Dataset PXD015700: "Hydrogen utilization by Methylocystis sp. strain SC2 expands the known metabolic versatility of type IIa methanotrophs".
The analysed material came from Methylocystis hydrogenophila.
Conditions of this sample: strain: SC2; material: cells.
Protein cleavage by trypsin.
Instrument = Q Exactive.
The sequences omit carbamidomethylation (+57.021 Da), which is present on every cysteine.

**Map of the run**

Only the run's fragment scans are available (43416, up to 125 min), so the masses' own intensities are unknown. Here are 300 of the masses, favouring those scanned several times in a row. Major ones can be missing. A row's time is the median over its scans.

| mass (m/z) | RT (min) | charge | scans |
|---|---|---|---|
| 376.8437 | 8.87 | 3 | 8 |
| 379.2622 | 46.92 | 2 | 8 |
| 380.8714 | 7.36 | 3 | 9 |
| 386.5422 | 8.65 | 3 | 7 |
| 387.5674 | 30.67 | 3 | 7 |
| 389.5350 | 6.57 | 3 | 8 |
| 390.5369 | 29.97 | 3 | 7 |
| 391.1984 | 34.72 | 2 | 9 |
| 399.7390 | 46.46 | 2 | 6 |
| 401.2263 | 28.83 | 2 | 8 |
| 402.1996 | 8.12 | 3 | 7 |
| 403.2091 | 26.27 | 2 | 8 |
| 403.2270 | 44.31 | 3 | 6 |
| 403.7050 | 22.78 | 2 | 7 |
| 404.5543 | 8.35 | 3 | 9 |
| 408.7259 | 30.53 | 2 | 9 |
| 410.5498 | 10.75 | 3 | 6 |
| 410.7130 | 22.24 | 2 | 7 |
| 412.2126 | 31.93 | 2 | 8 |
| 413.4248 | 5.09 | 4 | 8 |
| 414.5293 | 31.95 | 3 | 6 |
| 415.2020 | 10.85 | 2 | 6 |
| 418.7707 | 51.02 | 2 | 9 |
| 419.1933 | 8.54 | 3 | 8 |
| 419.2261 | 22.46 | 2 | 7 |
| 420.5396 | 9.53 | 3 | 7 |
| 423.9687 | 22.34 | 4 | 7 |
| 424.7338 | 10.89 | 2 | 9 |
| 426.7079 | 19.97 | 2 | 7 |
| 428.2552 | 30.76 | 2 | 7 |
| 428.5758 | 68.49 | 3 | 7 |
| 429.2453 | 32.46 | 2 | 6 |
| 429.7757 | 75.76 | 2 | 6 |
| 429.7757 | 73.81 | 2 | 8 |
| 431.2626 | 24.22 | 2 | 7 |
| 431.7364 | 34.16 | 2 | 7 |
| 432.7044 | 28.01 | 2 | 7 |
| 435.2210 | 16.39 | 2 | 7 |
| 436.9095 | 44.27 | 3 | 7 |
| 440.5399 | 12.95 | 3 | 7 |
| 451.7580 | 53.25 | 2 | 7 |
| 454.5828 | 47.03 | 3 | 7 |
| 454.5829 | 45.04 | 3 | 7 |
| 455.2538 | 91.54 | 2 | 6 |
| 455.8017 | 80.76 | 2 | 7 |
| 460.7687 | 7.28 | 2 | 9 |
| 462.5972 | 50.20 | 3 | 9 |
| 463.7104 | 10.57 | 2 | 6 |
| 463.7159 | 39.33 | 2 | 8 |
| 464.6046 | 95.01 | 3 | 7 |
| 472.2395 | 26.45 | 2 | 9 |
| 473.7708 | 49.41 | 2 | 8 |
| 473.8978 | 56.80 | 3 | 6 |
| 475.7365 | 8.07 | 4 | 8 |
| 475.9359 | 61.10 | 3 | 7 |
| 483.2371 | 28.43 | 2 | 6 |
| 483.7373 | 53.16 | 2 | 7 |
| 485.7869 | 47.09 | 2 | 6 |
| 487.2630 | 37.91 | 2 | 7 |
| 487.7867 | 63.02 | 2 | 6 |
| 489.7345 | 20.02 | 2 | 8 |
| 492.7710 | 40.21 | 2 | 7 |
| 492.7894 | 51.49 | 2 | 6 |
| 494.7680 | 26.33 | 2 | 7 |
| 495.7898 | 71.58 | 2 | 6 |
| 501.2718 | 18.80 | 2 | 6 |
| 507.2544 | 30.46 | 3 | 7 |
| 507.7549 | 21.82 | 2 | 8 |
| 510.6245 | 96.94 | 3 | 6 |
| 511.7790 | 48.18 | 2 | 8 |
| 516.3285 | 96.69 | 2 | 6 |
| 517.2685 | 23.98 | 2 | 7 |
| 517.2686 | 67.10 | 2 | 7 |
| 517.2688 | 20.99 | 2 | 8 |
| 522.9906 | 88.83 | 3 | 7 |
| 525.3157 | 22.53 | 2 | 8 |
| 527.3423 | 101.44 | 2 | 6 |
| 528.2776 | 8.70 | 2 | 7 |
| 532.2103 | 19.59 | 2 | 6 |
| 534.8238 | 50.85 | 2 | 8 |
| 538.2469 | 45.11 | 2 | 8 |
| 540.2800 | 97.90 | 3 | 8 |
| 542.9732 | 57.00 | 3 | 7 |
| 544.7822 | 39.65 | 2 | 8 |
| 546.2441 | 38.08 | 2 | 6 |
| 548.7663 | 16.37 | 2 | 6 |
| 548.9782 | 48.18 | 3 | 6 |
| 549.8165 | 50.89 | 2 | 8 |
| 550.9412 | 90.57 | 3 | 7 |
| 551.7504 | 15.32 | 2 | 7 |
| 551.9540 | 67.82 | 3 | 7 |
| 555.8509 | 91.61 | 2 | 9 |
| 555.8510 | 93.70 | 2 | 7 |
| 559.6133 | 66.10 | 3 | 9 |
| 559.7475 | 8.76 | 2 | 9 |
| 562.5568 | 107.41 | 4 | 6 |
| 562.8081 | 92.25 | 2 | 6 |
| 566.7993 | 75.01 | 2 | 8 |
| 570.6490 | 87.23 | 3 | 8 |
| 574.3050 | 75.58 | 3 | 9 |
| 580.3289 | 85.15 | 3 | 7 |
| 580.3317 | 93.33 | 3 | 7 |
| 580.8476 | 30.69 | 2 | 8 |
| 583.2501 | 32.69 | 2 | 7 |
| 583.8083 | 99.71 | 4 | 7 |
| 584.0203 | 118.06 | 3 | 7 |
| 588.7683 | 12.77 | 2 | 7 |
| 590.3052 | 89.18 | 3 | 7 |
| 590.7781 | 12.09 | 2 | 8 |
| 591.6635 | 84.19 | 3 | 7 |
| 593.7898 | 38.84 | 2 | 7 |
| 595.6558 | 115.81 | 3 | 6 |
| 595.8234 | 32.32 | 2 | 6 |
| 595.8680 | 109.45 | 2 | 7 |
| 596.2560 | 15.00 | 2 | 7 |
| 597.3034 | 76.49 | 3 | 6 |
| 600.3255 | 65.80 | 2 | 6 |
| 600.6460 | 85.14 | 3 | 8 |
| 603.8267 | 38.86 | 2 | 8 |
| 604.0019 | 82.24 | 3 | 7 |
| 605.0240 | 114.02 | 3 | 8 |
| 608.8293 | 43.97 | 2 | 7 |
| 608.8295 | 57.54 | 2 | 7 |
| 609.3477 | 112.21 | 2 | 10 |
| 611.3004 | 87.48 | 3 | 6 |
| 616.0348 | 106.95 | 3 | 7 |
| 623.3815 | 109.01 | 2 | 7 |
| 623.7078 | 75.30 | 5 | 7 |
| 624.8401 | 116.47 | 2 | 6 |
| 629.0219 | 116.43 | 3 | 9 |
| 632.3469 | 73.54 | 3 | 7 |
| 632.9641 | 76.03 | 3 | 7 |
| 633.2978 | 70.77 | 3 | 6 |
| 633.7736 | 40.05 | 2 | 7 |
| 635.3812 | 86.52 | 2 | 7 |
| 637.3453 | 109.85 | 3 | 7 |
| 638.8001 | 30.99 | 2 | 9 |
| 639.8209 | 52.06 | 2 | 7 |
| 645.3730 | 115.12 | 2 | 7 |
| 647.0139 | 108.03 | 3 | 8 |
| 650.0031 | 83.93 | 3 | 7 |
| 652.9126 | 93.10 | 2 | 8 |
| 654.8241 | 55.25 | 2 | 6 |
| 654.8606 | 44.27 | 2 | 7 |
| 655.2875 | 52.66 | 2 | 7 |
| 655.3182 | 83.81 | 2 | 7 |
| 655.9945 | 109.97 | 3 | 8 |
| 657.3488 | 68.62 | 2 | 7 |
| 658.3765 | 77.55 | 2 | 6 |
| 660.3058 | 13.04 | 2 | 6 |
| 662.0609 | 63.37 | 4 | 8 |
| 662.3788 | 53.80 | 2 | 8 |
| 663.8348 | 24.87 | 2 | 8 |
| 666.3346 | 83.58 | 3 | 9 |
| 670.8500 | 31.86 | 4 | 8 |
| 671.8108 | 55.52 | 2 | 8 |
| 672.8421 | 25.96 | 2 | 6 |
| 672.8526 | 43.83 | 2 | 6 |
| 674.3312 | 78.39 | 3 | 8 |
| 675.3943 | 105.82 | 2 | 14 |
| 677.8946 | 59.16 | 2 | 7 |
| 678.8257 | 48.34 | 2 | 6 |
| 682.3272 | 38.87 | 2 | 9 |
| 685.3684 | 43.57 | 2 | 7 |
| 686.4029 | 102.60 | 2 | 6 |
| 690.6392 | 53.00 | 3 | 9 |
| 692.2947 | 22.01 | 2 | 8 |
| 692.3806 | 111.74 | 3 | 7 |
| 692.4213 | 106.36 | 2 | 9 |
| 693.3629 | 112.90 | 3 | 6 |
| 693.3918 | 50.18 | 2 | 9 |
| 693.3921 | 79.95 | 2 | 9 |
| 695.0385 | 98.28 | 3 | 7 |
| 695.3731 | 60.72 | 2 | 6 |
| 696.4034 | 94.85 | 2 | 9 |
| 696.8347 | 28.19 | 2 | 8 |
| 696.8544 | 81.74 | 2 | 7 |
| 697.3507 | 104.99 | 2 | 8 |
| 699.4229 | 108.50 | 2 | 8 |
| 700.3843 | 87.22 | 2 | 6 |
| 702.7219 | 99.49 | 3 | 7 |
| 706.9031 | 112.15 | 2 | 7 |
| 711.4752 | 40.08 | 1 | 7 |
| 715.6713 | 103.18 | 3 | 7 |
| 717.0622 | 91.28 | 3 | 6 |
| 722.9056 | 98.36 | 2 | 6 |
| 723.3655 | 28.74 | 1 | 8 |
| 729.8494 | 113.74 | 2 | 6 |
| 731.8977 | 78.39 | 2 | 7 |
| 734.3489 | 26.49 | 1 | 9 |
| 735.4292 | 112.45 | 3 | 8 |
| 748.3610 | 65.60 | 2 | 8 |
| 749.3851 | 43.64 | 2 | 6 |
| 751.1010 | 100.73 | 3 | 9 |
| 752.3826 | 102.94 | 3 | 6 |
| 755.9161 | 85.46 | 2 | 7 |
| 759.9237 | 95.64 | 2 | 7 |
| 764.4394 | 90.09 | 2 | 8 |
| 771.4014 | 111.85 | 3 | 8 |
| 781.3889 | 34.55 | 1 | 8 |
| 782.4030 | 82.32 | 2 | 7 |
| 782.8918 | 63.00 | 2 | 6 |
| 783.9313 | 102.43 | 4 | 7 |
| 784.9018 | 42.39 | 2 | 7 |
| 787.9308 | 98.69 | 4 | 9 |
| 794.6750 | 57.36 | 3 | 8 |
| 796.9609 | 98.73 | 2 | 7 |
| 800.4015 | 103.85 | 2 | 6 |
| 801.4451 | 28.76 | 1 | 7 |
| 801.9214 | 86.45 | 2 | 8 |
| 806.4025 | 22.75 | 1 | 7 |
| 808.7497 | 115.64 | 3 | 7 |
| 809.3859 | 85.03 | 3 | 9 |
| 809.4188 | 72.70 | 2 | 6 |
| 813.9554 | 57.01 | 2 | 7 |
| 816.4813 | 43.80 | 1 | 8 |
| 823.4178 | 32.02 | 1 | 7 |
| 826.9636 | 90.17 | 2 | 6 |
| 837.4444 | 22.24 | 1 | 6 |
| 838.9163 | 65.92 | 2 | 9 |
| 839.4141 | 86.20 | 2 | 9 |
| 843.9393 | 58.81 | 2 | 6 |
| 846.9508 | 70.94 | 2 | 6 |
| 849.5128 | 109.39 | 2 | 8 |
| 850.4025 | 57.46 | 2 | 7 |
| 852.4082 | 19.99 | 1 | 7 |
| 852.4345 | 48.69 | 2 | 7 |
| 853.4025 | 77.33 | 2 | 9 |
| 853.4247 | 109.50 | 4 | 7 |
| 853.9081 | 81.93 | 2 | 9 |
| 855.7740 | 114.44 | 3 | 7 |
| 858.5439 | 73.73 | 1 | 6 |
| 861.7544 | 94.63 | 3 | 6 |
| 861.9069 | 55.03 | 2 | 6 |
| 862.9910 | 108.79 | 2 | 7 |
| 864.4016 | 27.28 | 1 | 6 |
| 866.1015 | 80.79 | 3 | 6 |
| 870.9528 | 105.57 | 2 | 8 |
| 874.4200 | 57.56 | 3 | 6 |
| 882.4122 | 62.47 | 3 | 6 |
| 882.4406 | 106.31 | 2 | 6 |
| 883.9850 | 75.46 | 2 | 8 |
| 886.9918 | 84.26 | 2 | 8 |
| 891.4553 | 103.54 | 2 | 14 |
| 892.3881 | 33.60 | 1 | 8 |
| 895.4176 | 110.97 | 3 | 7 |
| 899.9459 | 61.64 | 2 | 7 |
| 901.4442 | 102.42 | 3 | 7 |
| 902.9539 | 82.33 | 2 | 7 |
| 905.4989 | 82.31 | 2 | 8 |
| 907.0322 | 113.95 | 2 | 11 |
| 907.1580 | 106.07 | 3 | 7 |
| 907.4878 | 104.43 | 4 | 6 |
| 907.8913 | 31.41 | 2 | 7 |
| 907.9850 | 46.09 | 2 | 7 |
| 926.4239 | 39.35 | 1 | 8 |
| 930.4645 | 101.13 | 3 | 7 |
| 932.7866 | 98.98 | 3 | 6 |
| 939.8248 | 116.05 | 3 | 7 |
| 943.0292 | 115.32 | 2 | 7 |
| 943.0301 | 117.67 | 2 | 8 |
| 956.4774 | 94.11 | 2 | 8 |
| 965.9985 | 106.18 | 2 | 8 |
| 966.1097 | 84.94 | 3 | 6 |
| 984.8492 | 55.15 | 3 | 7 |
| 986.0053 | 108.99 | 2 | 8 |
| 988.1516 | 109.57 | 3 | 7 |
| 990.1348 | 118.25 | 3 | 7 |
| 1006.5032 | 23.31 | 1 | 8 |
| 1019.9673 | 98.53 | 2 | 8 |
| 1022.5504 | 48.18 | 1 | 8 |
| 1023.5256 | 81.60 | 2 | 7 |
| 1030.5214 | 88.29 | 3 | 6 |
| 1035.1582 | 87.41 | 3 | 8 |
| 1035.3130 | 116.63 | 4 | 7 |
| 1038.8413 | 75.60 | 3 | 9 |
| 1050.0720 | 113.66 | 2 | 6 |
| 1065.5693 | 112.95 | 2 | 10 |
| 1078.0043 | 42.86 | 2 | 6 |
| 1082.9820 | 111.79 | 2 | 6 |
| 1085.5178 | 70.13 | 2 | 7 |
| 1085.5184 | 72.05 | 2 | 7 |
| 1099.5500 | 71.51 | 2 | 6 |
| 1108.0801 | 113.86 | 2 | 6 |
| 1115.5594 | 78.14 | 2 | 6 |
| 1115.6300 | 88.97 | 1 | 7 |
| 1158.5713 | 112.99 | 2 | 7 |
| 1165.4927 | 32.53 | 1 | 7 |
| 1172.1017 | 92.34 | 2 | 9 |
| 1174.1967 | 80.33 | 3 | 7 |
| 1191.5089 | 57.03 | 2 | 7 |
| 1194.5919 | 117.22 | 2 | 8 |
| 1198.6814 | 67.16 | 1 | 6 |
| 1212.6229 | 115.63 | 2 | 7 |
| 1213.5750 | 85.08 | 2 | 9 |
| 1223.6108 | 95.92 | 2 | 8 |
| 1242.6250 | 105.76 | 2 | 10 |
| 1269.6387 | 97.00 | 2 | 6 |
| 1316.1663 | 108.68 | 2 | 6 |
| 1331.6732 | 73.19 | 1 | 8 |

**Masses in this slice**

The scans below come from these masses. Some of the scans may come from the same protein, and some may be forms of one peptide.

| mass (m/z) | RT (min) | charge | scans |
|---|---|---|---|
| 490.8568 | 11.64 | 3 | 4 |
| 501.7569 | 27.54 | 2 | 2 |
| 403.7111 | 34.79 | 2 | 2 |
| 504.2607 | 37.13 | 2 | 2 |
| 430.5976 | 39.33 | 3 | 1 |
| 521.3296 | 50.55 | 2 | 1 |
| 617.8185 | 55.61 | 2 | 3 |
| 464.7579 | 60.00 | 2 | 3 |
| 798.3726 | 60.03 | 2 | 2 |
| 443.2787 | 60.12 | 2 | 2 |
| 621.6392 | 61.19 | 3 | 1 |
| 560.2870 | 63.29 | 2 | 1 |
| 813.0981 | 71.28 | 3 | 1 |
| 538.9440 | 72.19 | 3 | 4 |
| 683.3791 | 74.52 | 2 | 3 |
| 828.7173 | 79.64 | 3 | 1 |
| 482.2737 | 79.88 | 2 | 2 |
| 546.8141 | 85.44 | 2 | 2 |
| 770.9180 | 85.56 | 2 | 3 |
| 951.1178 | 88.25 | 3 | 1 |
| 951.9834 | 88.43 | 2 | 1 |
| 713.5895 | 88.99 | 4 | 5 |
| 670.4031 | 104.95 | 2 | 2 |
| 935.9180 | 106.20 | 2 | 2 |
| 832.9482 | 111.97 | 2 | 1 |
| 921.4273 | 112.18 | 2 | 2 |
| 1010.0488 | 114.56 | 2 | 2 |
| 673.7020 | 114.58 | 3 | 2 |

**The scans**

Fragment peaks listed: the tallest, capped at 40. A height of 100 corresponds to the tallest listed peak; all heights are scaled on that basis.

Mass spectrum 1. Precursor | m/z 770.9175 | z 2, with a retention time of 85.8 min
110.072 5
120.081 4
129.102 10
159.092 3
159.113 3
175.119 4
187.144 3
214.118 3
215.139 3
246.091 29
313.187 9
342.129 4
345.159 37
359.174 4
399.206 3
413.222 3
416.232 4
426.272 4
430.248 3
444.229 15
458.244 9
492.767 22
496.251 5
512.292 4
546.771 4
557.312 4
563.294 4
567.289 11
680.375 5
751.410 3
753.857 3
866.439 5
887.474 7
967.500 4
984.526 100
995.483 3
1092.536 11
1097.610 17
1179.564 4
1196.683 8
Fragment ions:
y1+ +R 175.119
y5+ 563.294
y8+ +PQV 887.474
y9+ +P 984.526
y9++ 492.767
y10+ +L 1097.610
y11+ +V 1196.683
b2+ +MN 246.091
b3+ +V 345.159
b4+ +V 444.229
b5+ +L 557.312
y9-NH3+ 967.500
a4+ 416.232
int NV 214.118
int NVV 313.187
int NVVL 426.272
immonium F 120.081
Best candidate: MNVVLPPQVPFGSR
Confidence in the match: very strong, 98%
Other candidates: none in contention
Source protein: Uncharacterized protein (EHO51_03540, A0A3G8M449, Methylocystis rosea)

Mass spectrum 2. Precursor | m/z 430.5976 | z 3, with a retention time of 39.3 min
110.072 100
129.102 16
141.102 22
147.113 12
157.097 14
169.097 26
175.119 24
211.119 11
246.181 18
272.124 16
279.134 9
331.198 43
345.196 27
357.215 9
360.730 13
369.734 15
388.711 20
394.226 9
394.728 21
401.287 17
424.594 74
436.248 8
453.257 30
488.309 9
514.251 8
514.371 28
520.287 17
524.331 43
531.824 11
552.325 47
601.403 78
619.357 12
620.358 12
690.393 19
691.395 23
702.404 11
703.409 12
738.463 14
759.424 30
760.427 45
Fragment ions:
y1+ +R 175.119
y3+ +LL 401.287
y4+ +L 514.371
y5+ +S 601.403
y6+ +H 738.463
y6++ 369.734
y9++ +PQV 531.824
b4+ 453.257
b5+ +V 552.325
b6++ +H 345.196
b7++ +S 388.711
y6-H2O++ 360.730
b2-NH3+ 211.119
b8-H2O++ 436.248
a5+ 524.331
p-H2O+++ 424.594
immonium H 110.072
Best candidate: ARPQVHSLLLR
Confidence in the match: very strong, 99%
Other candidates: none in contention
Source protein: MoxR family ATPase (F7D13_08095, A0ABX6EGT6, Methylocystis rosea)
Probably mixed in: VGDVIEVK (2+, m/z 429.75): y1+ 147.113, b2+ 157.097, y2+ 246.181, b3+ 272.124, y4+ 488.309, y6+ 702.404, y7+ 759.424

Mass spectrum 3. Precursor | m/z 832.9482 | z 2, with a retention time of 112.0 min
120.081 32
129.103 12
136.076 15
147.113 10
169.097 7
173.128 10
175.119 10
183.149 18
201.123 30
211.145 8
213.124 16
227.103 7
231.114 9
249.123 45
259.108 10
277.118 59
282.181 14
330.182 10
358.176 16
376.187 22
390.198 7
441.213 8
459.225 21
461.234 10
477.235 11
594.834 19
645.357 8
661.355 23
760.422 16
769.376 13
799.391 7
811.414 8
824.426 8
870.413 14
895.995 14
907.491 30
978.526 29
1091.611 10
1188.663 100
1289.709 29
Fragment ions:
y1+ +K 147.113
y3+ +NE 390.198
y4+ +A 461.234
y6+ +SL 661.355
y7+ +V 760.422
y8+ +F 907.491
y9+ +A 978.526
y10+ +L 1091.611
y11+ +P 1188.663
y11++ 594.834
y12+ +T 1289.709
y12++ 645.357
b2+ +EF 277.118
b3+ +V 376.187
b4+ +T 477.235
y1-H2O+ 129.103
b2-H2O+ 259.108
b3-H2O+ 358.176
b4-H2O+ 459.225
a2+ 249.123
int VT-CO 173.128
int PL-CO 183.149
int VT 201.123
int PL 211.145
int PLA 282.181
immonium F 120.081
Best candidate: EFVTPLAFVSLANEK
Confidence in the match: very strong, 99%
Other candidates: none in contention
Source protein: Coenzyme A biosynthesis bifunctional protein CoaBC (coaBC, A0A3G8M3H4, Methylocystis rosea)

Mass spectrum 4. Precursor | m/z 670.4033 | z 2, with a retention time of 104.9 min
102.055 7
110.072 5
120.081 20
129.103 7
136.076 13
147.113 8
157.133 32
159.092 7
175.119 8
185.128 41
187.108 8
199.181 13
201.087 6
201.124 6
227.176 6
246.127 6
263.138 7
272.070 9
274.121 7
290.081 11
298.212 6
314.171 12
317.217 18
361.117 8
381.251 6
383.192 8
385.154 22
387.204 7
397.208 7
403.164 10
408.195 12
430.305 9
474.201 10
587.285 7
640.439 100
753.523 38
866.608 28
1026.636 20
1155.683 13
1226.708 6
Fragment ions:
y1+ +K 147.113
y3+ +GL 317.217
y4+ +I 430.305
y6+ +PL 640.439
y7+ +I 753.523
y8+ +L 866.608
y9+ +C 1026.636
y10+ +E 1155.683
y11+ +A 1226.708
b2+ +LA 185.128
b3+ +E 314.171
b4+ +C 474.201
b5+ +L 587.285
y1-H2O+ 129.103
a2+ 157.133
int LI-CO 199.181
int AE 201.087
int LI 227.176
int CL-CO 246.127
int EC-H2O 272.070
int CL 274.121
int EC 290.081
int AEC 361.117
int PLIG 381.251
int ECL-H2O 385.154
int CLI 387.204
int ECL 403.164
immonium E 102.055
Best candidate: LAECLIPLIGLK
Confidence in the match: very strong, 99%
Other candidates: none in contention
Source protein: Protein nucleotidyltransferase YdiU (ydiU, A0A3G8M1X1, Methylocystis rosea)

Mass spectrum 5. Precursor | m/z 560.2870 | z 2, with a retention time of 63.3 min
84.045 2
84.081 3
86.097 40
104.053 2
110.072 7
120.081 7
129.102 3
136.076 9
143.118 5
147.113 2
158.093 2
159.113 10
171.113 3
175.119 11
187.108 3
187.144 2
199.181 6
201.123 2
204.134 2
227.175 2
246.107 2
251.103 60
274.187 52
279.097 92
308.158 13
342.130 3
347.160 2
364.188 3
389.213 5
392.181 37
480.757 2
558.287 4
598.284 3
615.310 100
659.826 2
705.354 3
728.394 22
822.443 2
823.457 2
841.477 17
Fragment ions:
y1+ +R 175.119
y2+ +V 274.187
y3+ +D 389.213
y5+ +PE 615.310
y5++ 308.158
y6+ +I 728.394
y7+ +L 841.477
b2+ +DY 279.097
b3+ +L 392.181
y1-NH3+ 158.093
y5-NH3+ 598.284
a2+ 251.103
a3+ 364.188
int LI-CO 199.181
int LI 227.175
int PED 342.130
immonium E-H2O 84.045
immonium L/I 86.097
immonium Y 136.076
Best candidate: DYLIPEDVR
Confidence in the match: very strong, 99%
Other candidates: none in contention
Source protein: MoxR family ATPase (F7D13_08095, A0ABX6EGT6, Methylocystis rosea)

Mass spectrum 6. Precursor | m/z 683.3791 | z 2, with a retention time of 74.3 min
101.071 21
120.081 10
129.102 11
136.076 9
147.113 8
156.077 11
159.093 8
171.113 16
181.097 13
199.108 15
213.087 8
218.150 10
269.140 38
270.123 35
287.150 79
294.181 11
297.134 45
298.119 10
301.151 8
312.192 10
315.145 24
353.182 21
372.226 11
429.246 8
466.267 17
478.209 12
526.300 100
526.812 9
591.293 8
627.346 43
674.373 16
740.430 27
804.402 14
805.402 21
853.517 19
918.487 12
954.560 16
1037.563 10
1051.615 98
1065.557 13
Fragment ions:
y1+ +K 147.113
y2+ +A 218.150
y4+ +PG 372.226
y5+ +G 429.246
y6+ +P 526.300
y7+ +T 627.346
y8+ +I 740.430
y9+ +L 853.517
y10+ +T 954.560
y11+ +P 1051.615
b2+ +QW 315.145
y1-H2O+ 129.102
b2-H2O+ 297.134
b2-NH3+ 298.119
a1+ 101.071
a2+ 287.150
p-H2O++ 674.373
int PT-CO 171.113
int PT-H2O 181.097
int PT 199.108
int PTL-H2O 294.181
int PTL 312.192
int TPGP 353.182
immonium W 159.093
Best candidate: QWPTLITPGPGAK
Confidence in the match: very strong, 99%
Other candidates: none in contention
Source protein: Uncharacterized protein (EHO51_03540, A0A3G8M449, Methylocystis rosea)

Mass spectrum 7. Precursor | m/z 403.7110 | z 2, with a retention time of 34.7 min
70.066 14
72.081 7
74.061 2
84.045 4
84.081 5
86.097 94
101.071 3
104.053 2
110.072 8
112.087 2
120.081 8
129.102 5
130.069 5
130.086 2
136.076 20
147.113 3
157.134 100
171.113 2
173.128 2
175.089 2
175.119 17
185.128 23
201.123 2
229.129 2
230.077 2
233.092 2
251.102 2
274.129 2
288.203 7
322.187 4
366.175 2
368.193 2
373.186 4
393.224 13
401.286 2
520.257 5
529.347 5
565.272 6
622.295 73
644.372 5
Fragment ions:
y1+ +R 175.119
y3+ +FA 393.224
y5+ +GD 565.272
y6+ +G 622.295
y7++ +L 368.193
b2+ +AL 185.128
y2-NH3+ 229.129
a2+ 157.134
int LG 171.113
int GGD 230.077
immonium L/I 86.097
immonium R-NH3 112.087
immonium F 120.081
Best candidate: ALGGDFAR
Confidence in the match: very strong, 98%
Other candidates: none in contention
Source protein: MoxR family ATPase (F7D13_08095, A0ABX6EGT6, Methylocystis rosea)

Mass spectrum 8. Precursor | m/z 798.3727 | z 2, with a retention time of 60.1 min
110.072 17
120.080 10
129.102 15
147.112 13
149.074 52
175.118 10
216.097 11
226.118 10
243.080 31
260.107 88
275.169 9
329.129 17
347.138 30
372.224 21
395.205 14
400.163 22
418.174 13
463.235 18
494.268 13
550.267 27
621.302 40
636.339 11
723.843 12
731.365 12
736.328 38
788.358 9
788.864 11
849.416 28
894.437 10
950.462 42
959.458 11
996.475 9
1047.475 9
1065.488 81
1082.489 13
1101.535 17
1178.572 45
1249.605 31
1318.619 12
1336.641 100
Fragment ions:
y1+ +K 147.112
y2+ +Q 275.169
y4+ +GM 463.235
y5+ +S 550.267
y6+ +A 621.302
y7+ +D 736.328
y8+ +L 849.416
y9+ +T 950.462
y10+ +D 1065.488
y11+ +L 1178.572
y12+ +A 1249.605
y13+ +S 1336.641
b2+ +MQ 260.107
b3+ +S 347.138
b4+ +A 418.174
y1-H2O+ 129.102
y10-H2O+ 1047.475
y13-H2O+ 1318.619
y14-H2O++ 723.843
b2-NH3+ 243.080
b3-H2O+ 329.129
b4-H2O+ 400.163
int QS 216.097
Best candidate: MQSALDTLDASGMQK
Confidence in the match: very strong, 99%
Other candidates: none in contention
Source protein: Uncharacterized protein (EHO51_03540, A0A3G8M449, Methylocystis rosea)

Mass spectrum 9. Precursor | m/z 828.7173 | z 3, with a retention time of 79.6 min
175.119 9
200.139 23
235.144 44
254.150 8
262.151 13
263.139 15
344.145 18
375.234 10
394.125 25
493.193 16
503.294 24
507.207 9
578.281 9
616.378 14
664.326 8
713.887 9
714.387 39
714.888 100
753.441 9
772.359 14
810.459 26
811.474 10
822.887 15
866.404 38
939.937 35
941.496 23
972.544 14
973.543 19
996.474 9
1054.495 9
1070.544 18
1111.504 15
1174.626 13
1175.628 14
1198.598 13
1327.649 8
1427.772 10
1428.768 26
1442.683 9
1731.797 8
Fragment ions: nothing assigned
Best candidate: unassigned

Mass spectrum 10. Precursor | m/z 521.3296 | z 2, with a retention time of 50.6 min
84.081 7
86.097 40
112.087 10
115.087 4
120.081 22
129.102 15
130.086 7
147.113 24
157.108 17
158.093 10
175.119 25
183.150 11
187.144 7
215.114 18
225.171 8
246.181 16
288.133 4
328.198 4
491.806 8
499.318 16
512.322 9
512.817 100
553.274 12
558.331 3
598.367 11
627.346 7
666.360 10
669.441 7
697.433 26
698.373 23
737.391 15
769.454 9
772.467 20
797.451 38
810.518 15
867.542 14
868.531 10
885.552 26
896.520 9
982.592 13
Fragment ions:
y1+ +R 175.119
y5+ 558.331
y7+ +TL 772.467
y8+ +I 885.552
b5+ 598.367
b6+ +V 697.433
b7+ +I 810.518
b8+ +G 867.542
y1-H2O+ 157.108
y1-NH3+ 158.093
y2-NH3+ 215.114
y3-NH3+ 328.198
y8-NH3+ 868.531
a6+ 669.441
p-H2O++ 512.322
p-NH3++ 512.817
immonium L/I 86.097
immonium R-NH3 112.087
Best candidate: RITLNVIGR
Confidence in the match: very strong, 99%
Other candidates: none in contention
Source protein: Methanobactin (mbnA, A0ABX6EI62, Methylocystis rosea)

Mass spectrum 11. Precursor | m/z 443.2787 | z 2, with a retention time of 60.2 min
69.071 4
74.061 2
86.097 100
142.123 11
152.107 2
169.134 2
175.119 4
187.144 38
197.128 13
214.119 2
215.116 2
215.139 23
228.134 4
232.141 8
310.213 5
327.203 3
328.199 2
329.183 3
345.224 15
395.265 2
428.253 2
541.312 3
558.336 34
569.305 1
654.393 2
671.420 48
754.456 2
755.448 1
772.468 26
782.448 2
Compared with scan 10, the neutral mass is about 156.10 Da lighter. Recurring here: that scan's y1+, y5+ and y7+.
Fragment ions:
y1+ +R 175.119
y2+ +G 232.141
y3+ +I 345.224
y5+ +NV 558.336
y6+ +L 671.420
y7+ +T 772.468
b2+ +IT 215.139
y2-NH3+ 215.116
y3-NH3+ 328.199
y5-NH3+ 541.312
y6-NH3+ 654.393
y7-H2O+ 754.456
y7-NH3+ 755.448
b2-H2O+ 197.128
b3-H2O+ 310.213
a2+ 187.144
int NV 214.119
int LN 228.134
int LNV 327.203
int TLN 329.183
int TLNV 428.253
immonium T 74.061
immonium L/I 86.097
Best candidate: ITLNVIGR
Confidence in the match: very strong, 99%
Other candidates: none in contention
Source protein: Methanobactin (mbnA, A0ABX6EI62, Methylocystis rosea)

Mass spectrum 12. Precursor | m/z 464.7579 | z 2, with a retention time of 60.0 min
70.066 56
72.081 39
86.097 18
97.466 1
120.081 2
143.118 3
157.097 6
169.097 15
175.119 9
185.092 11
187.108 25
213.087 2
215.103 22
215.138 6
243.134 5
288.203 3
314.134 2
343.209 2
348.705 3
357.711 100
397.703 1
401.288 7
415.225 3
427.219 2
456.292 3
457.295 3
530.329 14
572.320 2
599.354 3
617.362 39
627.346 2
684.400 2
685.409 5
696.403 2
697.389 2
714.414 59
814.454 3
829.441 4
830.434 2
Fragment ions:
y1+ +R 175.119
y2+ +L 288.203
y3+ +L 401.288
y4+ +E 530.329
y5+ +S 617.362
y6+ +P 714.414
y6++ 357.711
y7+ +D 829.441
y7++ 415.225
b2+ +VD 215.103
y5-H2O+ 599.354
y6-H2O+ 696.403
y6-NH3+ 697.389
y6-H2O++ 348.705
a2+ 187.108
int PS-CO 157.097
int PS 185.092
int DP 213.087
int EL-CO 215.138
int EL 243.134
int PSE 314.134
int PSEL 427.219
immonium P 70.066
immonium V 72.081
immonium L/I 86.097
Best candidate: VDPSELLR
Confidence in the match: very strong, 99%
Other candidates: none in contention
Source protein: MoxR family ATPase (F7D13_08095, A0ABX6EGT6, Methylocystis rosea)

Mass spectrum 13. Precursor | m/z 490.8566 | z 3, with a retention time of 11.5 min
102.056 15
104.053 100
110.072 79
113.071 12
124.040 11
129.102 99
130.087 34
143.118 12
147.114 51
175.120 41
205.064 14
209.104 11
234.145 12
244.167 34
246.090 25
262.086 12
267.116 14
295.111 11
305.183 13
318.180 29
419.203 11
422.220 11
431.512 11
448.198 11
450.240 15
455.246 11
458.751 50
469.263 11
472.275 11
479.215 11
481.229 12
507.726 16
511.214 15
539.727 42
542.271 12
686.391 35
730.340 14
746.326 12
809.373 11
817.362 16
Fragment ions: nothing assigned
Best candidate: unknown

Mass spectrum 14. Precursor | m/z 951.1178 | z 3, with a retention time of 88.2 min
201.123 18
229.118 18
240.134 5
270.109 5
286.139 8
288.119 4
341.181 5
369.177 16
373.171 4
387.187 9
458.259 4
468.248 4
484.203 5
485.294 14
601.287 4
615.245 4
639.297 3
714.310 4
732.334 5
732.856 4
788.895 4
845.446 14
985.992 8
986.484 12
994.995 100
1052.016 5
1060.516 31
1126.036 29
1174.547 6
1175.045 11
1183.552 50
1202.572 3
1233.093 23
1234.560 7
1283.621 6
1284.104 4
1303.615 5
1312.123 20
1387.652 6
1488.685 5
Fragment ions:
y4+ 485.294
y13++ 788.895
y14++ +I 845.446
y17++ +PSD 994.995
y18++ +M 1060.516
y19++ +M 1126.036
y20++ +D 1183.552
y21++ +V 1233.093
y22++ +T 1283.621
y23++ +G 1312.123
b2+ +VE 229.118
b3+ +G 286.139
b4+ +T 387.187
b6+ +VD 601.287
b7+ +M 732.334
y17-H2O++ 985.992
y17-NH3++ 986.484
y18-NH3++ 1052.016
y20-H2O++ 1174.547
y23-NH3++ 1303.615
b4-H2O+ 369.177
b5-H2O+ 468.248
b7-H2O+ 714.310
a2+ 201.123
int EGT-H2O 270.109
int EGT 288.119
int GTVD 373.171
y20-H2O++ iso1 1175.045
Best candidate: VEGTVDMMPSDILYHTYLGEDGRPR
Confidence in the match: strong, 90%
Other candidates: none in contention
Source protein: MoxR family ATPase (F7D13_08095, A0ABX6EGT6, Methylocystis rosea)

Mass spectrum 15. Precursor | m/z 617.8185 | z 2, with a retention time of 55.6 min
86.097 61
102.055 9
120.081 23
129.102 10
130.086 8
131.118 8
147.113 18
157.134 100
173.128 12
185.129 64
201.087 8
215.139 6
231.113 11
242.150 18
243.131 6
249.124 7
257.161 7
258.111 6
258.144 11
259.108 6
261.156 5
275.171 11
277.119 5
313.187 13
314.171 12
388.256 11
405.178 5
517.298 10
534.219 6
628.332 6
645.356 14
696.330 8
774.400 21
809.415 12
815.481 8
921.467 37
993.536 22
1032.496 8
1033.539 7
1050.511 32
Fragment ions:
y1+ +K 147.113
y2+ +Q 275.171
y3+ +I 388.256
y4+ +E 517.298
y5+ +Q 645.356
y6+ +E 774.400
y7+ +F 921.467
y8+ +E 1050.511
b2+ +AL 185.129
b3+ +E 314.171
y1-H2O+ 129.102
y1-NH3+ 130.086
y2-H2O+ 257.161
y2-NH3+ 258.144
y5-NH3+ 628.332
y8-H2O+ 1032.496
a2+ 157.134
int IQ 242.150
int EF-CO 249.124
int EF-H2O 259.108
int EF 277.119
int FEQ 405.178
int EFEQ 534.219
immonium L/I 86.097
immonium E 102.055
immonium F 120.081
Best candidate: ALEFEQEIQK
Confidence in the match: very strong, 99%
Other candidates: none in contention
Source protein: MoxR family ATPase (F7D13_08095, A0ABX6EGT6, Methylocystis rosea)

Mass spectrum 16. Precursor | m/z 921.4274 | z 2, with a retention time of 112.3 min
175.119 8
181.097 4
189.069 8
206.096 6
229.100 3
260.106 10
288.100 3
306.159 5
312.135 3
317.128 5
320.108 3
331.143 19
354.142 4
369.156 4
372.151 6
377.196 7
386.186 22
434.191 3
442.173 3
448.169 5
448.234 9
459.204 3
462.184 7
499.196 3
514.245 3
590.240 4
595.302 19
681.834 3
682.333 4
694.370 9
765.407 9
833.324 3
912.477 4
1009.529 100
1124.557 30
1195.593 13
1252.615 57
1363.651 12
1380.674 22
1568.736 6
Fragment ions:
y1+ +R 175.119
y2+ +M 306.159
y3+ +A 377.196
y4+ +A 448.234
y5+ +F 595.302
y6+ +V 694.370
y7+ +A 765.407
y8+ +F 912.477
y9+ +P 1009.529
y10+ +D 1124.557
y11+ +A 1195.593
y12+ +G 1252.615
y13+ +Q 1380.674
y15+ +GM 1568.736
b4+ 331.143
b5+ +M 462.184
b6+ +Q 590.240
b9+ +GAD 833.324
y13-NH3+ 1363.651
y13-H2O++ 681.834
y13-NH3++ 682.333
a5+ 434.191
int MG 189.069
int MQ 260.106
int GMQ 317.128
int MGM 320.108
int QGAD 372.151
int MGMQ 448.169
Best candidate: AAMGMQGADPFAVFAAMR
Confidence in the match: very strong, 99%
Other candidates: none in contention
Source protein: Hydroxyacylglutathione hydrolase (gloB, A0A3G8M832, Methylocystis rosea)

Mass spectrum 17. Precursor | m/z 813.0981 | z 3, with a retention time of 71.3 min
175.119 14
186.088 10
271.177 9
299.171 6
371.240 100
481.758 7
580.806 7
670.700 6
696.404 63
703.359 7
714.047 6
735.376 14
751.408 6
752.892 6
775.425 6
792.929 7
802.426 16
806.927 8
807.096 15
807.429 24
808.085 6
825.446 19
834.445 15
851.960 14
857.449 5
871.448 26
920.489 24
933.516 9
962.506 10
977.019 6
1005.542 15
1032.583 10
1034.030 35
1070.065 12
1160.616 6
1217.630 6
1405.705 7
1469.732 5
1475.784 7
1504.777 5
Fragment ions:
y1+ +R 175.119
y3+ +PV 371.240
y6+ +PID 696.404
y7+ +E 825.446
y8+ +H 962.506
y8++ 481.758
y10+ +PT 1160.616
y10++ 580.806
y11+ +G 1217.630
y13+ +TS 1405.705
y13++ 703.359
y14+ +V 1504.777
y14++ 752.892
y15++ +V 802.426
y16++ +V 851.960
y17++ +H 920.489
y19++ +GL 1005.542
y20++ +E 1070.065
y21+++ +L 751.408
b3+ +GGA 186.088
b4+ +L 299.171
b8+ 735.376
b9+ +V 834.445
b10+ +V 933.516
b11+ +V 1032.583
b16+ 1475.784
b17++ +H 806.927
b18++ +E 871.448
b21++ +PID 1034.030
a4+ 271.177
p-H2O+++ 807.096
p-NH3+++ 807.429
Best candidate: GGALEGLHVVVTSGPTHEPIDPVR
Confidence in the match: very strong, 99%
Other candidates: none in contention
Source protein: Coenzyme A biosynthesis bifunctional protein CoaBC (coaBC, A0A3G8M3H4, Methylocystis rosea)

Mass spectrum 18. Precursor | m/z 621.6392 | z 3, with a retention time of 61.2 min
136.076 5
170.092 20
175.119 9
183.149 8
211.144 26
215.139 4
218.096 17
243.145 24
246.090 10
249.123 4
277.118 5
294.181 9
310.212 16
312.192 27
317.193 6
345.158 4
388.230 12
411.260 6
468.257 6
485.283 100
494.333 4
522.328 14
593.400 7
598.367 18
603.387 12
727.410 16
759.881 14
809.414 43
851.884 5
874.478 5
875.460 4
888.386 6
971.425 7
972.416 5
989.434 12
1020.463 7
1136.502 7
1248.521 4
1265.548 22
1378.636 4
Fragment ions:
y1+ +R 175.119
y3+ +AA 317.193
y4+ +A 388.230
y5+ +P 485.283
y5++ 243.145
y6+ +L 598.367
y7+ +E 727.410
y8+ +F 874.478
y13++ 759.881
y14++ +V 809.414
b2+ +NM 246.090
b3+ +V 345.158
b7+ 888.386
b8+ +T 989.434
b9+ +F 1136.502
b10+ +E 1265.548
b11+ +L 1378.636
y5-NH3+ 468.257
b8-H2O+ 971.425
b8-NH3+ 972.416
b10-NH3+ 1248.521
a2+ 218.096
int LP-CO 183.149
int LP 211.144
int TF 249.123
int FE 277.118
Best candidate: NMVEREETFELPAAAR
Confidence in the match: very strong, 99%
Other candidates: none in contention
Source protein: MoxR family ATPase (F7D13_08095, A0ABX6EGT6, Methylocystis rosea)

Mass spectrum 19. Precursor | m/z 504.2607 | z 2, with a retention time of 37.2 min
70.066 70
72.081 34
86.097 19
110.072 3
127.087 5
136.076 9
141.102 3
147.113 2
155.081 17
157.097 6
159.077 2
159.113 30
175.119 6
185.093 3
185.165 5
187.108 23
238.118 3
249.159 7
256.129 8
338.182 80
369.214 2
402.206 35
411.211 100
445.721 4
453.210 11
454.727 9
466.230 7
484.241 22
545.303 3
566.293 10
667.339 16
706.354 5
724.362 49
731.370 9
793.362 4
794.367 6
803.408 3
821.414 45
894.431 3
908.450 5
Fragment ions:
y1+ +R 175.119
y2+ +Y 338.182
y3+ +D 453.210
y4+ +L 566.293
y5+ +T 667.339
y6+ +G 724.362
y7+ +P 821.414
y7++ 411.211
y8+ +S 908.450
y8++ 454.727
b2+ +VS 187.108
y6-H2O+ 706.354
y7-H2O+ 803.408
y7-H2O++ 402.206
y8-H2O++ 445.721
a2+ 159.113
int PG-CO 127.087
int PG 155.081
int SP-CO 157.097
int GT 159.077
int SP 185.093
int PGT-H2O 238.118
int PGT 256.129
int PGTL 369.214
int PGTLD 484.241
immonium P 70.066
immonium V 72.081
immonium L/I 86.097
immonium Y 136.076
Best candidate: VSPGTLDYR
Confidence in the match: very strong, 99%
Other candidates: none in contention
Source protein: MoxR family ATPase (F7D13_08095, A0ABX6EGT6, Methylocystis rosea)

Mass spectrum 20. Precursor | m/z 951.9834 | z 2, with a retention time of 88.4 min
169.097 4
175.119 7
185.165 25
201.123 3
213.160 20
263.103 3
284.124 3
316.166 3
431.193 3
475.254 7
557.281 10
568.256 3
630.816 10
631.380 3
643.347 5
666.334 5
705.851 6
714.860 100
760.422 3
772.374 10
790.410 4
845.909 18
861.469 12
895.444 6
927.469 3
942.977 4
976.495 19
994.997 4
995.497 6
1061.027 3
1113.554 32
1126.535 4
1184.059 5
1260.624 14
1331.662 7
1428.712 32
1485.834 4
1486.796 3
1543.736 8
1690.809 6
Fragment ions:
y1+ +R 175.119
y5+ 631.380
y6+ +E 760.422
y7+ +T 861.469
y8+ +D 976.495
y9+ +H 1113.554
y9++ 557.281
y10+ +F 1260.624
y10++ 630.816
y11+ +A 1331.662
y11++ 666.334
y12+ +P 1428.712
y12++ 714.860
y13+ +D 1543.736
y13++ 772.374
y14+ +F 1690.809
y14++ 845.909
y15++ +V 895.444
b2+ +LV 213.160
b4+ +FD 475.254
b6+ +PA 643.347
b7+ +F 790.410
b8+ +H 927.469
y12-H2O++ 705.851
a2+ 185.165
p-H2O++ 942.977
int PA 169.097
int FD 263.103
int DPA 284.124
int PAF 316.166
int FDPA 431.193
int PAFHD 568.256
Best candidate: LVFDPAFHDTETLLER
Confidence in the match: very strong, 99%
Other candidates: none in contention
Source protein: MoxR family ATPase (F7D13_08095, A0ABX6EGT6, Methylocystis rosea)

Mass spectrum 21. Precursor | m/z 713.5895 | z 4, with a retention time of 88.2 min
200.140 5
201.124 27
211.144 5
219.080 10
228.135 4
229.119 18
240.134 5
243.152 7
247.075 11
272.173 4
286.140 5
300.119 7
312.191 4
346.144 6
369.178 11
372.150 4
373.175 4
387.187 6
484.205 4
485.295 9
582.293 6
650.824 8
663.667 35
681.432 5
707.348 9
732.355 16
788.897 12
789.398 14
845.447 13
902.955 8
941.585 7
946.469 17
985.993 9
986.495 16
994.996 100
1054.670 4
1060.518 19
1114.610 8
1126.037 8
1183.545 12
The same neutral mass as scan 14, at another charge and at about the same time. The peaks in common include that scan's b4+, y4+, y13++, y14++, y17++, y18++, y19++ and y20++.
Fragment ions:
y2+ +PR 272.173
y4+ +GR 485.295
y4++ 243.152
y10++ 582.293
y11++ +H 650.824
y12++ +Y 732.355
y13++ +L 788.897
y14++ +I 845.447
y15++ +D 902.955
y16++ +S 946.469
y17++ +P 994.996
y17+++ 663.667
y18++ +M 1060.518
y18+++ 707.348
y19++ +M 1126.037
y20++ +D 1183.545
b2+ +VE 229.119
b3+ +G 286.140
b4+ +T 387.187
y17-H2O++ 985.993
b4-H2O+ 369.178
a2+ 201.124
int DM-CO 219.080
int DM 247.075
int PSD 300.119
int VDM 346.144
int GTVD 373.175
y13++ iso1 789.398
y17-H2O++ iso1 986.495
Best candidate: VEGTVDMMPSDILYHTYLGEDGRPR
Confidence in the match: very strong, 99%
Other candidates: none in contention
Source protein: MoxR family ATPase (F7D13_08095, A0ABX6EGT6, Methylocystis rosea)
Probably mixed in: NEGAIFLAGPPLVK (2+, m/z 713.41): b4+ 372.150, y7+ 681.432, y9+ 941.585, y10+ 1054.670

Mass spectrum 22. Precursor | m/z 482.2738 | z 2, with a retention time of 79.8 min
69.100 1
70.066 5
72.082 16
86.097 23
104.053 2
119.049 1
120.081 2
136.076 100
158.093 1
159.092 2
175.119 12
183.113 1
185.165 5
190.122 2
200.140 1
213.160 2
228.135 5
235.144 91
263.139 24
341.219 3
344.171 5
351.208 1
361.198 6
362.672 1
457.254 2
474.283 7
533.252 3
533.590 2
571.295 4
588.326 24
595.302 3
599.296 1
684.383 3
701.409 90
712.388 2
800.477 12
Fragment ions:
y1+ +R 175.119
y2+ +W 361.198
y3+ +L 474.283
y4+ +N 588.326
y5+ +L 701.409
y5++ 351.208
y6+ +V 800.477
b2+ +YV 263.139
y1-NH3+ 158.093
y2-NH3+ 344.171
y3-NH3+ 457.254
y4-NH3+ 571.295
y5-NH3+ 684.383
a2+ 235.144
int VL-CO 185.165
int LN-CO 200.140
int VL 213.160
int LN 228.135
int LNL 341.219
immonium V 72.082
immonium L/I 86.097
immonium Y 136.076
immonium W 159.092
Best candidate: YVLNLWR
Confidence in the match: very strong, 99%
Other candidates: none in contention
Source protein: MoxR family ATPase (F7D13_08095, A0ABX6EGT6, Methylocystis rosea)

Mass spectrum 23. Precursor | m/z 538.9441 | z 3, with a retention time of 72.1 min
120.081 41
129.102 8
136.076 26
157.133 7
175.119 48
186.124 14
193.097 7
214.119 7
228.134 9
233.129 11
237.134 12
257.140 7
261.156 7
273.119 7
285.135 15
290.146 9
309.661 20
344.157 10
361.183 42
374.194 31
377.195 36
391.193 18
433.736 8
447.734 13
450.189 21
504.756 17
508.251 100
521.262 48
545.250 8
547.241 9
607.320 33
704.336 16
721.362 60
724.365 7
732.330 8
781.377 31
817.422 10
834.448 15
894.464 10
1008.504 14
Fragment ions:
y1+ +R 175.119
y2+ +D 290.146
y3+ +A 361.183
y4+ +F 508.251
y5+ +V 607.320
y6+ +N 721.362
y7+ +L 834.448
b2+ +VH 237.134
b3+ +H 374.194
b4+ +F 521.262
b5++ +P 309.661
b6+ +Y 781.377
b6++ 391.193
b7+ +L 894.464
b7++ 447.734
b8+ +N 1008.504
b8++ 504.756
y2-NH3+ 273.119
y3-NH3+ 344.157
y6-NH3+ 704.336
y7-NH3+ 817.422
int NV-CO 186.124
int NV 214.119
int LN 228.134
int HF-CO 257.140
int HF 285.135
int HFPY 545.250
immonium F 120.081
immonium Y 136.076
Best candidate: VHHFPYLNVFADR
Confidence in the match: very strong, 99%
Other candidates: none in contention
Source protein: a variant or close relative of MoxR family ATPase (F7D13_08095, A0ABX6EGT6, Methylocystis rosea)

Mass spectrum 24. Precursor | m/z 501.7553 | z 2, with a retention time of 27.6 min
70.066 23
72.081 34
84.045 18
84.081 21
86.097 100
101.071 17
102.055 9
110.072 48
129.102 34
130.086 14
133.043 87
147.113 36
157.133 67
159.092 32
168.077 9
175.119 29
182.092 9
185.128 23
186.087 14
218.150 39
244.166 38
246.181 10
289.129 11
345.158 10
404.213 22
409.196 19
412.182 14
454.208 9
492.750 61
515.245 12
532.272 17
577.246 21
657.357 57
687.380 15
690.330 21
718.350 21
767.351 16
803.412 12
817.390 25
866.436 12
Fragment ions:
y1+ +K 147.113
y2+ +A 218.150
y5+ +DED 577.246
y5++ 289.129
y6+ +I 690.330
y7+ +I 803.412
y1-H2O+ 129.102
y1-NH3+ 130.086
b2-H2O+ 182.092
b7-H2O+ 767.351
a1+ 101.071
p-H2O++ 492.750
immonium E-H2O 84.045
immonium K-NH3 84.081
immonium L/I 86.097
immonium E 102.055
Best candidate: QAIIDEDAK
Confidence in the match: strong, 90%
Other candidates: none in contention
Source protein: Uncharacterized protein (EHO51_03540, A0A3G8M449, Methylocystis rosea)

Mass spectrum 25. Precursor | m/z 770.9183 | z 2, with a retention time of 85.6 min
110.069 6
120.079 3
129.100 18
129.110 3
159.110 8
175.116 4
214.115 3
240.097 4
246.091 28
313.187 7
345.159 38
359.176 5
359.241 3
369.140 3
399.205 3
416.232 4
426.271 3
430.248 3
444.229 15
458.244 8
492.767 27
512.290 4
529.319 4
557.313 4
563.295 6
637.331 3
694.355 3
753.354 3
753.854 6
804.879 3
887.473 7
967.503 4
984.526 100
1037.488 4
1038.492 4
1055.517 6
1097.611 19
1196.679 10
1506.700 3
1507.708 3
Same precursor as scan 1 and at about the same time. Shared peaks include that scan's b4+, b5+, y5+, y8+, y9+, y9++, y10+ and y11+.
Fragment ions:
y5+ 563.295
y8+ +PQV 887.473
y9+ +P 984.526
y9++ 492.767
y10+ +L 1097.611
y11+ +V 1196.679
b2+ +MN 246.091
b3+ +V 345.159
b4+ +V 444.229
b5+ +L 557.313
y9-NH3+ 967.503
b6-NH3+ 637.331
a4+ 416.232
a5+ 529.319
int NVV 313.187
int NVVL 426.271
immonium F 120.079
Best candidate: MNVVLPPQVPFGSR
Confidence in the match: very strong, 98%
Other candidates: none in contention
Source protein: Uncharacterized protein (EHO51_03540, A0A3G8M449, Methylocystis rosea)

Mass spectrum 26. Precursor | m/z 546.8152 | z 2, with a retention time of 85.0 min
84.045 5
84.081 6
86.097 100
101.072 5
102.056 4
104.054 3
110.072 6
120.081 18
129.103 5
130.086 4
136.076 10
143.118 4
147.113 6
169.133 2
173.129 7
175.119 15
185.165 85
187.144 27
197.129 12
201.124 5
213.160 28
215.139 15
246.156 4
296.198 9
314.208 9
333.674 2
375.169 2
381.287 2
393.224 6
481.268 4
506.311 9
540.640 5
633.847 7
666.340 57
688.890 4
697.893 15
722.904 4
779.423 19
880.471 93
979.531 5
Fragment ions:
y1+ +R 175.119
y2+ +A 246.156
y3+ +F 393.224
y4+ +I 506.311
y5+ +C 666.340
y5++ 333.674
y6+ +I 779.423
y7+ +T 880.471
y8+ +V 979.531
b2+ +LV 213.160
b3+ +T 314.208
y8-H2O++ 481.268
b3-H2O+ 296.198
a2+ 185.165
int VT-CO 173.129
int TI-CO 187.144
int TI-H2O 197.129
int VT 201.124
int TI 215.139
int TIC 375.169
immonium L/I 86.097
immonium F 120.081
Best candidate: LVTICIFAR
Confidence in the match: very strong, 99%
Other candidates: none in contention
Source protein: MoxR family ATPase (F7D13_08095, A0ABX6EGT6, Methylocystis rosea)

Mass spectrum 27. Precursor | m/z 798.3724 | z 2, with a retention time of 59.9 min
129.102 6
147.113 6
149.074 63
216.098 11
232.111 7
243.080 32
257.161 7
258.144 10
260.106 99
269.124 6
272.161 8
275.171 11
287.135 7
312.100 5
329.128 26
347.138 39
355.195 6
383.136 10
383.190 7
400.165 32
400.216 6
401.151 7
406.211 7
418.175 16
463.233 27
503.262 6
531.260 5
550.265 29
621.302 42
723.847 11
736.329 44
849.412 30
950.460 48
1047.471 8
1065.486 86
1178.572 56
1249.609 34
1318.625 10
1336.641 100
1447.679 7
The same precursor as scan 8 and at about the same time. Shared peaks include that scan's y6+, y7+, y8+, y9+, y10+, y11+, y12+ and y13+.
Fragment ions:
y1+ +K 147.113
y2+ +Q 275.171
y3+ +M 406.211
y4+ +G 463.233
y5+ +S 550.265
y6+ +A 621.302
y7+ +D 736.329
y8+ +L 849.412
y9+ +T 950.460
y10+ +D 1065.486
y11+ +L 1178.572
y12+ +A 1249.609
y13+ +S 1336.641
b2+ +MQ 260.106
b3+ +S 347.138
b4+ +A 418.175
b5+ +L 531.260
y1-H2O+ 129.102
y2-H2O+ 257.161
y2-NH3+ 258.144
y10-H2O+ 1047.471
y13-H2O+ 1318.625
y14-NH3+ 1447.679
y14-H2O++ 723.847
b2-NH3+ 243.080
b3-H2O+ 329.128
b4-H2O+ 400.165
b4-NH3+ 401.151
a2+ 232.111
a5+ 503.262
int QS 216.098
int QSA-H2O 269.124
int SAL 272.161
int QSA 287.135
int QSAL 400.216
Best candidate: MQSALDTLDASGMQK
Confidence in the match: very strong, 99%
Other candidates: none in contention
Source protein: Uncharacterized protein (EHO51_03540, A0A3G8M449, Methylocystis rosea)

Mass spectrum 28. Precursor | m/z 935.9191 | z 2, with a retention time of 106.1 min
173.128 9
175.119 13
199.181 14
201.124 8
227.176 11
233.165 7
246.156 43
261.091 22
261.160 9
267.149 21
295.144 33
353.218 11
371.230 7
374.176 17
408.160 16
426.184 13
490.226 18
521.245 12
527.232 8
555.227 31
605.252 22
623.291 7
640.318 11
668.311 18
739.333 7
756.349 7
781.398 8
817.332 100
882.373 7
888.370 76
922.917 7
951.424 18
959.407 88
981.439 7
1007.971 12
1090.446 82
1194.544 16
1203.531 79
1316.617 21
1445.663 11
Fragment ions:
y1+ +R 175.119
y2+ +A 246.156
y4+ +ED 490.226
y5+ +N(+0.98) 605.252
y7+ +PD 817.332
y8+ +A 888.370
y9+ +A 959.407
y10+ +M 1090.446
y11+ +L 1203.531
y12+ +I 1316.617
y13+ +E 1445.663
b2+ +FF 295.144
b3+ +M 426.184
b4+ +E 555.227
b5+ +I 668.311
b6+ +L 781.398
a2+ 267.149
a4+ 527.232
a5+ 640.318
int IL-CO 199.181
int IL 227.176
int ME 261.091
int MEI 374.176
int FME 408.160
int FMEI 521.245
Best candidate: FFMEILMAAPDN(+0.98)EDAR
Confidence in the match: very strong, 99%
Other candidates: none in contention
Source protein: MoxR family ATPase (F7D13_08095, A0ABX6EGT6, Methylocystis rosea)

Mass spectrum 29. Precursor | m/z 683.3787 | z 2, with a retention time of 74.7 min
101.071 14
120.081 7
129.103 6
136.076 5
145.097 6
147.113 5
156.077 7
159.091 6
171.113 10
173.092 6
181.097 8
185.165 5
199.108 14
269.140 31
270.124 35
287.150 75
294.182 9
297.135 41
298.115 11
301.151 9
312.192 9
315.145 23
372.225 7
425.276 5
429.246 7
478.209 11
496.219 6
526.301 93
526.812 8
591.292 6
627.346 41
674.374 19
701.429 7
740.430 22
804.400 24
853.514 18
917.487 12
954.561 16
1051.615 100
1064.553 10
Same precursor as scan 6 and at about the same time. Shared peaks include scan 6's y4+, y5+, y6+, y7+, y8+, y9+, y10+ and y11+.
Fragment ions:
y1+ +K 147.113
y4+ +PGA 372.225
y5+ +G 429.246
y6+ +P 526.301
y7+ +T 627.346
y8+ +I 740.430
y9+ +L 853.514
y10+ +T 954.561
y11+ +P 1051.615
b2+ +QW 315.145
y1-H2O+ 129.103
b2-H2O+ 297.135
b4-NH3+ 496.219
a1+ 101.071
a2+ 287.150
p-H2O++ 674.374
int PT-CO 171.113
int PT-H2O 181.097
int PT 199.108
int PTL-H2O 294.182
int PTL 312.192
int PTLI 425.276
immonium W 159.091
Best candidate: QWPTLITPGPGAK
Confidence in the match: very strong, 99%
Other candidates: none in contention
Source protein: Uncharacterized protein (EHO51_03540, A0A3G8M449, Methylocystis rosea)
Probably mixed in: TAQFIGEQFAPR (2+, m/z 682.85): b2+ 173.092, b3+ 301.151, y7+ 804.400, y8+ 917.487, y9+ 1064.553

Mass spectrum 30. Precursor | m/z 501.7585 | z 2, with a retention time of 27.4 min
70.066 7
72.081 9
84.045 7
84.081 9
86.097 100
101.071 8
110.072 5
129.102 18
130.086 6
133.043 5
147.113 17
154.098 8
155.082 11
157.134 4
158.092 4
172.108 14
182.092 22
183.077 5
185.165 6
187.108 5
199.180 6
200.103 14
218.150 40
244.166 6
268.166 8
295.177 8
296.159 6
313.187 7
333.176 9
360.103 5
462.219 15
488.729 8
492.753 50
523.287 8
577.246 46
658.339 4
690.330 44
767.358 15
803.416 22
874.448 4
The same precursor as scan 24 and at about the same time. Recurring here: scan 24's y1+, y2+, y5+, y6+ and y7+.
Fragment ions:
y1+ +K 147.113
y2+ +A 218.150
y3+ +D 333.176
y4+ +E 462.219
y5+ +D 577.246
y6+ +I 690.330
y7+ +I 803.416
y8+ +A 874.448
b2+ +QA 200.103
b3+ +I 313.187
y1-H2O+ 129.102
y1-NH3+ 130.086
b2-H2O+ 182.092
b2-NH3+ 183.077
b3-H2O+ 295.177
b3-NH3+ 296.159
b5-H2O+ 523.287
b7-H2O+ 767.358
a1+ 101.071
a2+ 172.108
p-H2O++ 492.753
int DED 360.103
immonium E-H2O 84.045
immonium K-NH3 84.081
immonium L/I 86.097
Best candidate: QAIIDEDAK
Confidence in the match: very strong, 99%
Other candidates: none in contention
Source protein: Uncharacterized protein (EHO51_03540, A0A3G8M449, Methylocystis rosea)

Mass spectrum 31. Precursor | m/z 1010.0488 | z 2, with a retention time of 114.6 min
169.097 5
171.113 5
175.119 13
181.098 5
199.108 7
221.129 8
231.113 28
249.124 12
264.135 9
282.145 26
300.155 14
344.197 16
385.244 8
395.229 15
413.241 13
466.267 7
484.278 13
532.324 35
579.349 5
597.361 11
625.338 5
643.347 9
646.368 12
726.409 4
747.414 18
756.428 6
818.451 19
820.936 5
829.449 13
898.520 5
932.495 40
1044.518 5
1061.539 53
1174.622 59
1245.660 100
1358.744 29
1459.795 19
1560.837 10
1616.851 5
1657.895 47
Fragment ions:
y1+ +R 175.119
y4+ +PFL 532.324
y5+ +N 646.368
y6+ +T 747.414
y7+ +A 818.451
y8+ +N 932.495
y9+ +E 1061.539
y10+ +L 1174.622
y11+ +A 1245.660
y12+ +I 1358.744
y13+ +T 1459.795
y14+ +T 1560.837
y15+ +P 1657.895
y15++ 829.449
b2+ +FT 249.124
y9-NH3+ 1044.518
y15-NH3++ 820.936
b2-H2O+ 231.113
b3-H2O+ 344.197
b6-H2O+ 643.347
b7-H2O+ 756.428
a2+ 221.129
int PT-CO 171.113
int PT-H2O 181.098
int PT 199.108
int PTT-H2O 282.145
int PTT 300.155
int TLPT 413.241
int PTTIA 484.278
int PTTIAL 597.361
Best candidate: FTLPTTIALENATNPFLR
Confidence in the match: very strong, 99%
Other candidates: none in contention
Source protein: Hydroxyacylglutathione hydrolase (gloB, A0A3G8M832, Methylocystis rosea)

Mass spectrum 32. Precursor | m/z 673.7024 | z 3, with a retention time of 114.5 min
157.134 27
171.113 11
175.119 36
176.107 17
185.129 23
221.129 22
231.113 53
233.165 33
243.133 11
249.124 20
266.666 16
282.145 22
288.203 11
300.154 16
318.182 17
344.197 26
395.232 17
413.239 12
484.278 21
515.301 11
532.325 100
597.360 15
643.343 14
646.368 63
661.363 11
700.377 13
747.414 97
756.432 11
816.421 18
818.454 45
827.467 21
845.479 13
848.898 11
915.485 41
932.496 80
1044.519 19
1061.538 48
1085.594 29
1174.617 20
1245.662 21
The same neutral mass as scan 31, at another charge and at about the same time. Shared peaks include scan 31's y4+, y5+, y6+, y7+, y8+, y9+, y10+ and y11+.
Fragment ions:
y1+ +R 175.119
y2+ +L 288.203
y4+ +PF 532.325
y4++ 266.666
y5+ +N 646.368
y6+ +T 747.414
y7+ +A 818.454
y8+ +N 932.496
y9+ +E 1061.538
y10+ +L 1174.617
y11+ +A 1245.662
b2+ +FT 249.124
b6+ 661.363
b8+ +IA 845.479
y4-NH3+ 515.301
y9-NH3+ 1044.519
b2-H2O+ 231.113
b3-H2O+ 344.197
b6-H2O+ 643.343
b7-H2O+ 756.432
b8-H2O+ 827.467
a2+ 221.129
int IA-CO 157.134
int IA 185.129
int LE 243.133
int PTT-H2O 282.145
int PTT 300.154
int TLPT 413.239
int PTTIA 484.278
int PTTIAL 597.360
Best candidate: FTLPTTIALENATNPFLR
Confidence in the match: very strong, 99%
Other candidates: none in contention
Source protein: Hydroxyacylglutathione hydrolase (gloB, A0A3G8M832, Methylocystis rosea)

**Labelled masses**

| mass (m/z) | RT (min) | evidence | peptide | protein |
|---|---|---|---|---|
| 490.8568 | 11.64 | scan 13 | not assigned | - |
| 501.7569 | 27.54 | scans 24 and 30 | QAIIDEDAK | Uncharacterized protein (A0A3G8M449) |
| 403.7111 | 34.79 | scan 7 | ALGGDFAR | MoxR family ATPase (A0ABX6EGT6) |
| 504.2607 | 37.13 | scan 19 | VSPGTLDYR | MoxR family ATPase (A0ABX6EGT6) |
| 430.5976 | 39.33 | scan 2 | ARPQVHSLLLR | MoxR family ATPase (A0ABX6EGT6) |
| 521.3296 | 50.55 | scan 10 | RITLNVIGR | mbnA |
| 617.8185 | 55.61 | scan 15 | ALEFEQEIQK | MoxR family ATPase (A0ABX6EGT6) |
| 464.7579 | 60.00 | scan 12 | VDPSELLR | MoxR family ATPase (A0ABX6EGT6) |
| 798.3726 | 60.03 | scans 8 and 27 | MQSALDTLDASGMQK | Uncharacterized protein (A0A3G8M449) |
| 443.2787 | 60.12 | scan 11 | ITLNVIGR | mbnA |
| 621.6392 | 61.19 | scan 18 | NMVEREETFELPAAAR | MoxR family ATPase (A0ABX6EGT6) |
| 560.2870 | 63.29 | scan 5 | DYLIPEDVR | MoxR family ATPase (A0ABX6EGT6) |
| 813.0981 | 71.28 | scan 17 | GGALEGLHVVVTSGPTHEPIDPVR | coaBC |
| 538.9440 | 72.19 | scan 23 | VHHFPYLNVFADR | a variant or close relative of MoxR family ATPase (A0ABX6EGT6) |
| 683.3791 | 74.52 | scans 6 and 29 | QWPTLITPGPGAK | Uncharacterized protein (A0A3G8M449) |
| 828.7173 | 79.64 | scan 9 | not assigned | - |
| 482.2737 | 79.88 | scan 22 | YVLNLWR | MoxR family ATPase (A0ABX6EGT6) |
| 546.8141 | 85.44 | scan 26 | LVTICIFAR | MoxR family ATPase (A0ABX6EGT6) |
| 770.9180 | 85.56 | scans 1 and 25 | MNVVLPPQVPFGSR | Uncharacterized protein (A0A3G8M449) |
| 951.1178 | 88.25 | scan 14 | VEGTVDMMPSDILYHTYLGEDGRPR | MoxR family ATPase (A0ABX6EGT6) |
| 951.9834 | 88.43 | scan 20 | LVFDPAFHDTETLLER | MoxR family ATPase (A0ABX6EGT6) |
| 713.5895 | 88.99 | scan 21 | VEGTVDMMPSDILYHTYLGEDGRPR | MoxR family ATPase (A0ABX6EGT6) |
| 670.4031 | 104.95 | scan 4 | LAECLIPLIGLK | ydiU |
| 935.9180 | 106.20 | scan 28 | FFMEILMAAPDN(+0.98)EDAR | MoxR family ATPase (A0ABX6EGT6) |
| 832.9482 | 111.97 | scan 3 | EFVTPLAFVSLANEK | coaBC |
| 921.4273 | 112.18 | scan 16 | AAMGMQGADPFAVFAAMR | gloB |
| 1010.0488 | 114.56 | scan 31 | FTLPTTIALENATNPFLR | gloB |
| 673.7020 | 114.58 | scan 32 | FTLPTTIALENATNPFLR | gloB |

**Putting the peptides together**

- Scans 1, 6, 8, 24, 25, 27, 29 and 30: 4 peptides of Uncharacterized protein (EHO51_03540, A0A3G8M449, Methylocystis rosea). These scans cover residues 155-169, 327-335 and 338-364 of its 370 residues.
- Scans 2, 5, 7, 12, 14, 15, 18, 19, 20, 21, 22, 23, 26 and 28: 13 peptides of MoxR family ATPase (F7D13_08095, A0ABX6EGT6, Methylocystis rosea) or of its close relatives.
- Scans 3 and 17: 2 peptides of Coenzyme A biosynthesis bifunctional protein CoaBC (coaBC, A0A3G8M3H4, Methylocystis rosea). These scans cover residues 52-66 and 203-226 of its 421 residues.
- Scans 10 and 11: 2 peptides of Methanobactin (mbnA, A0ABX6EI62, Methylocystis rosea). These scans cover residues 263-271 of its 285 residues.
- Scans 16, 31 and 32: 2 peptides of Hydroxyacylglutathione hydrolase (gloB, A0A3G8M832, Methylocystis rosea). These scans cover residues 208-225 and 233-250 of its 258 residues.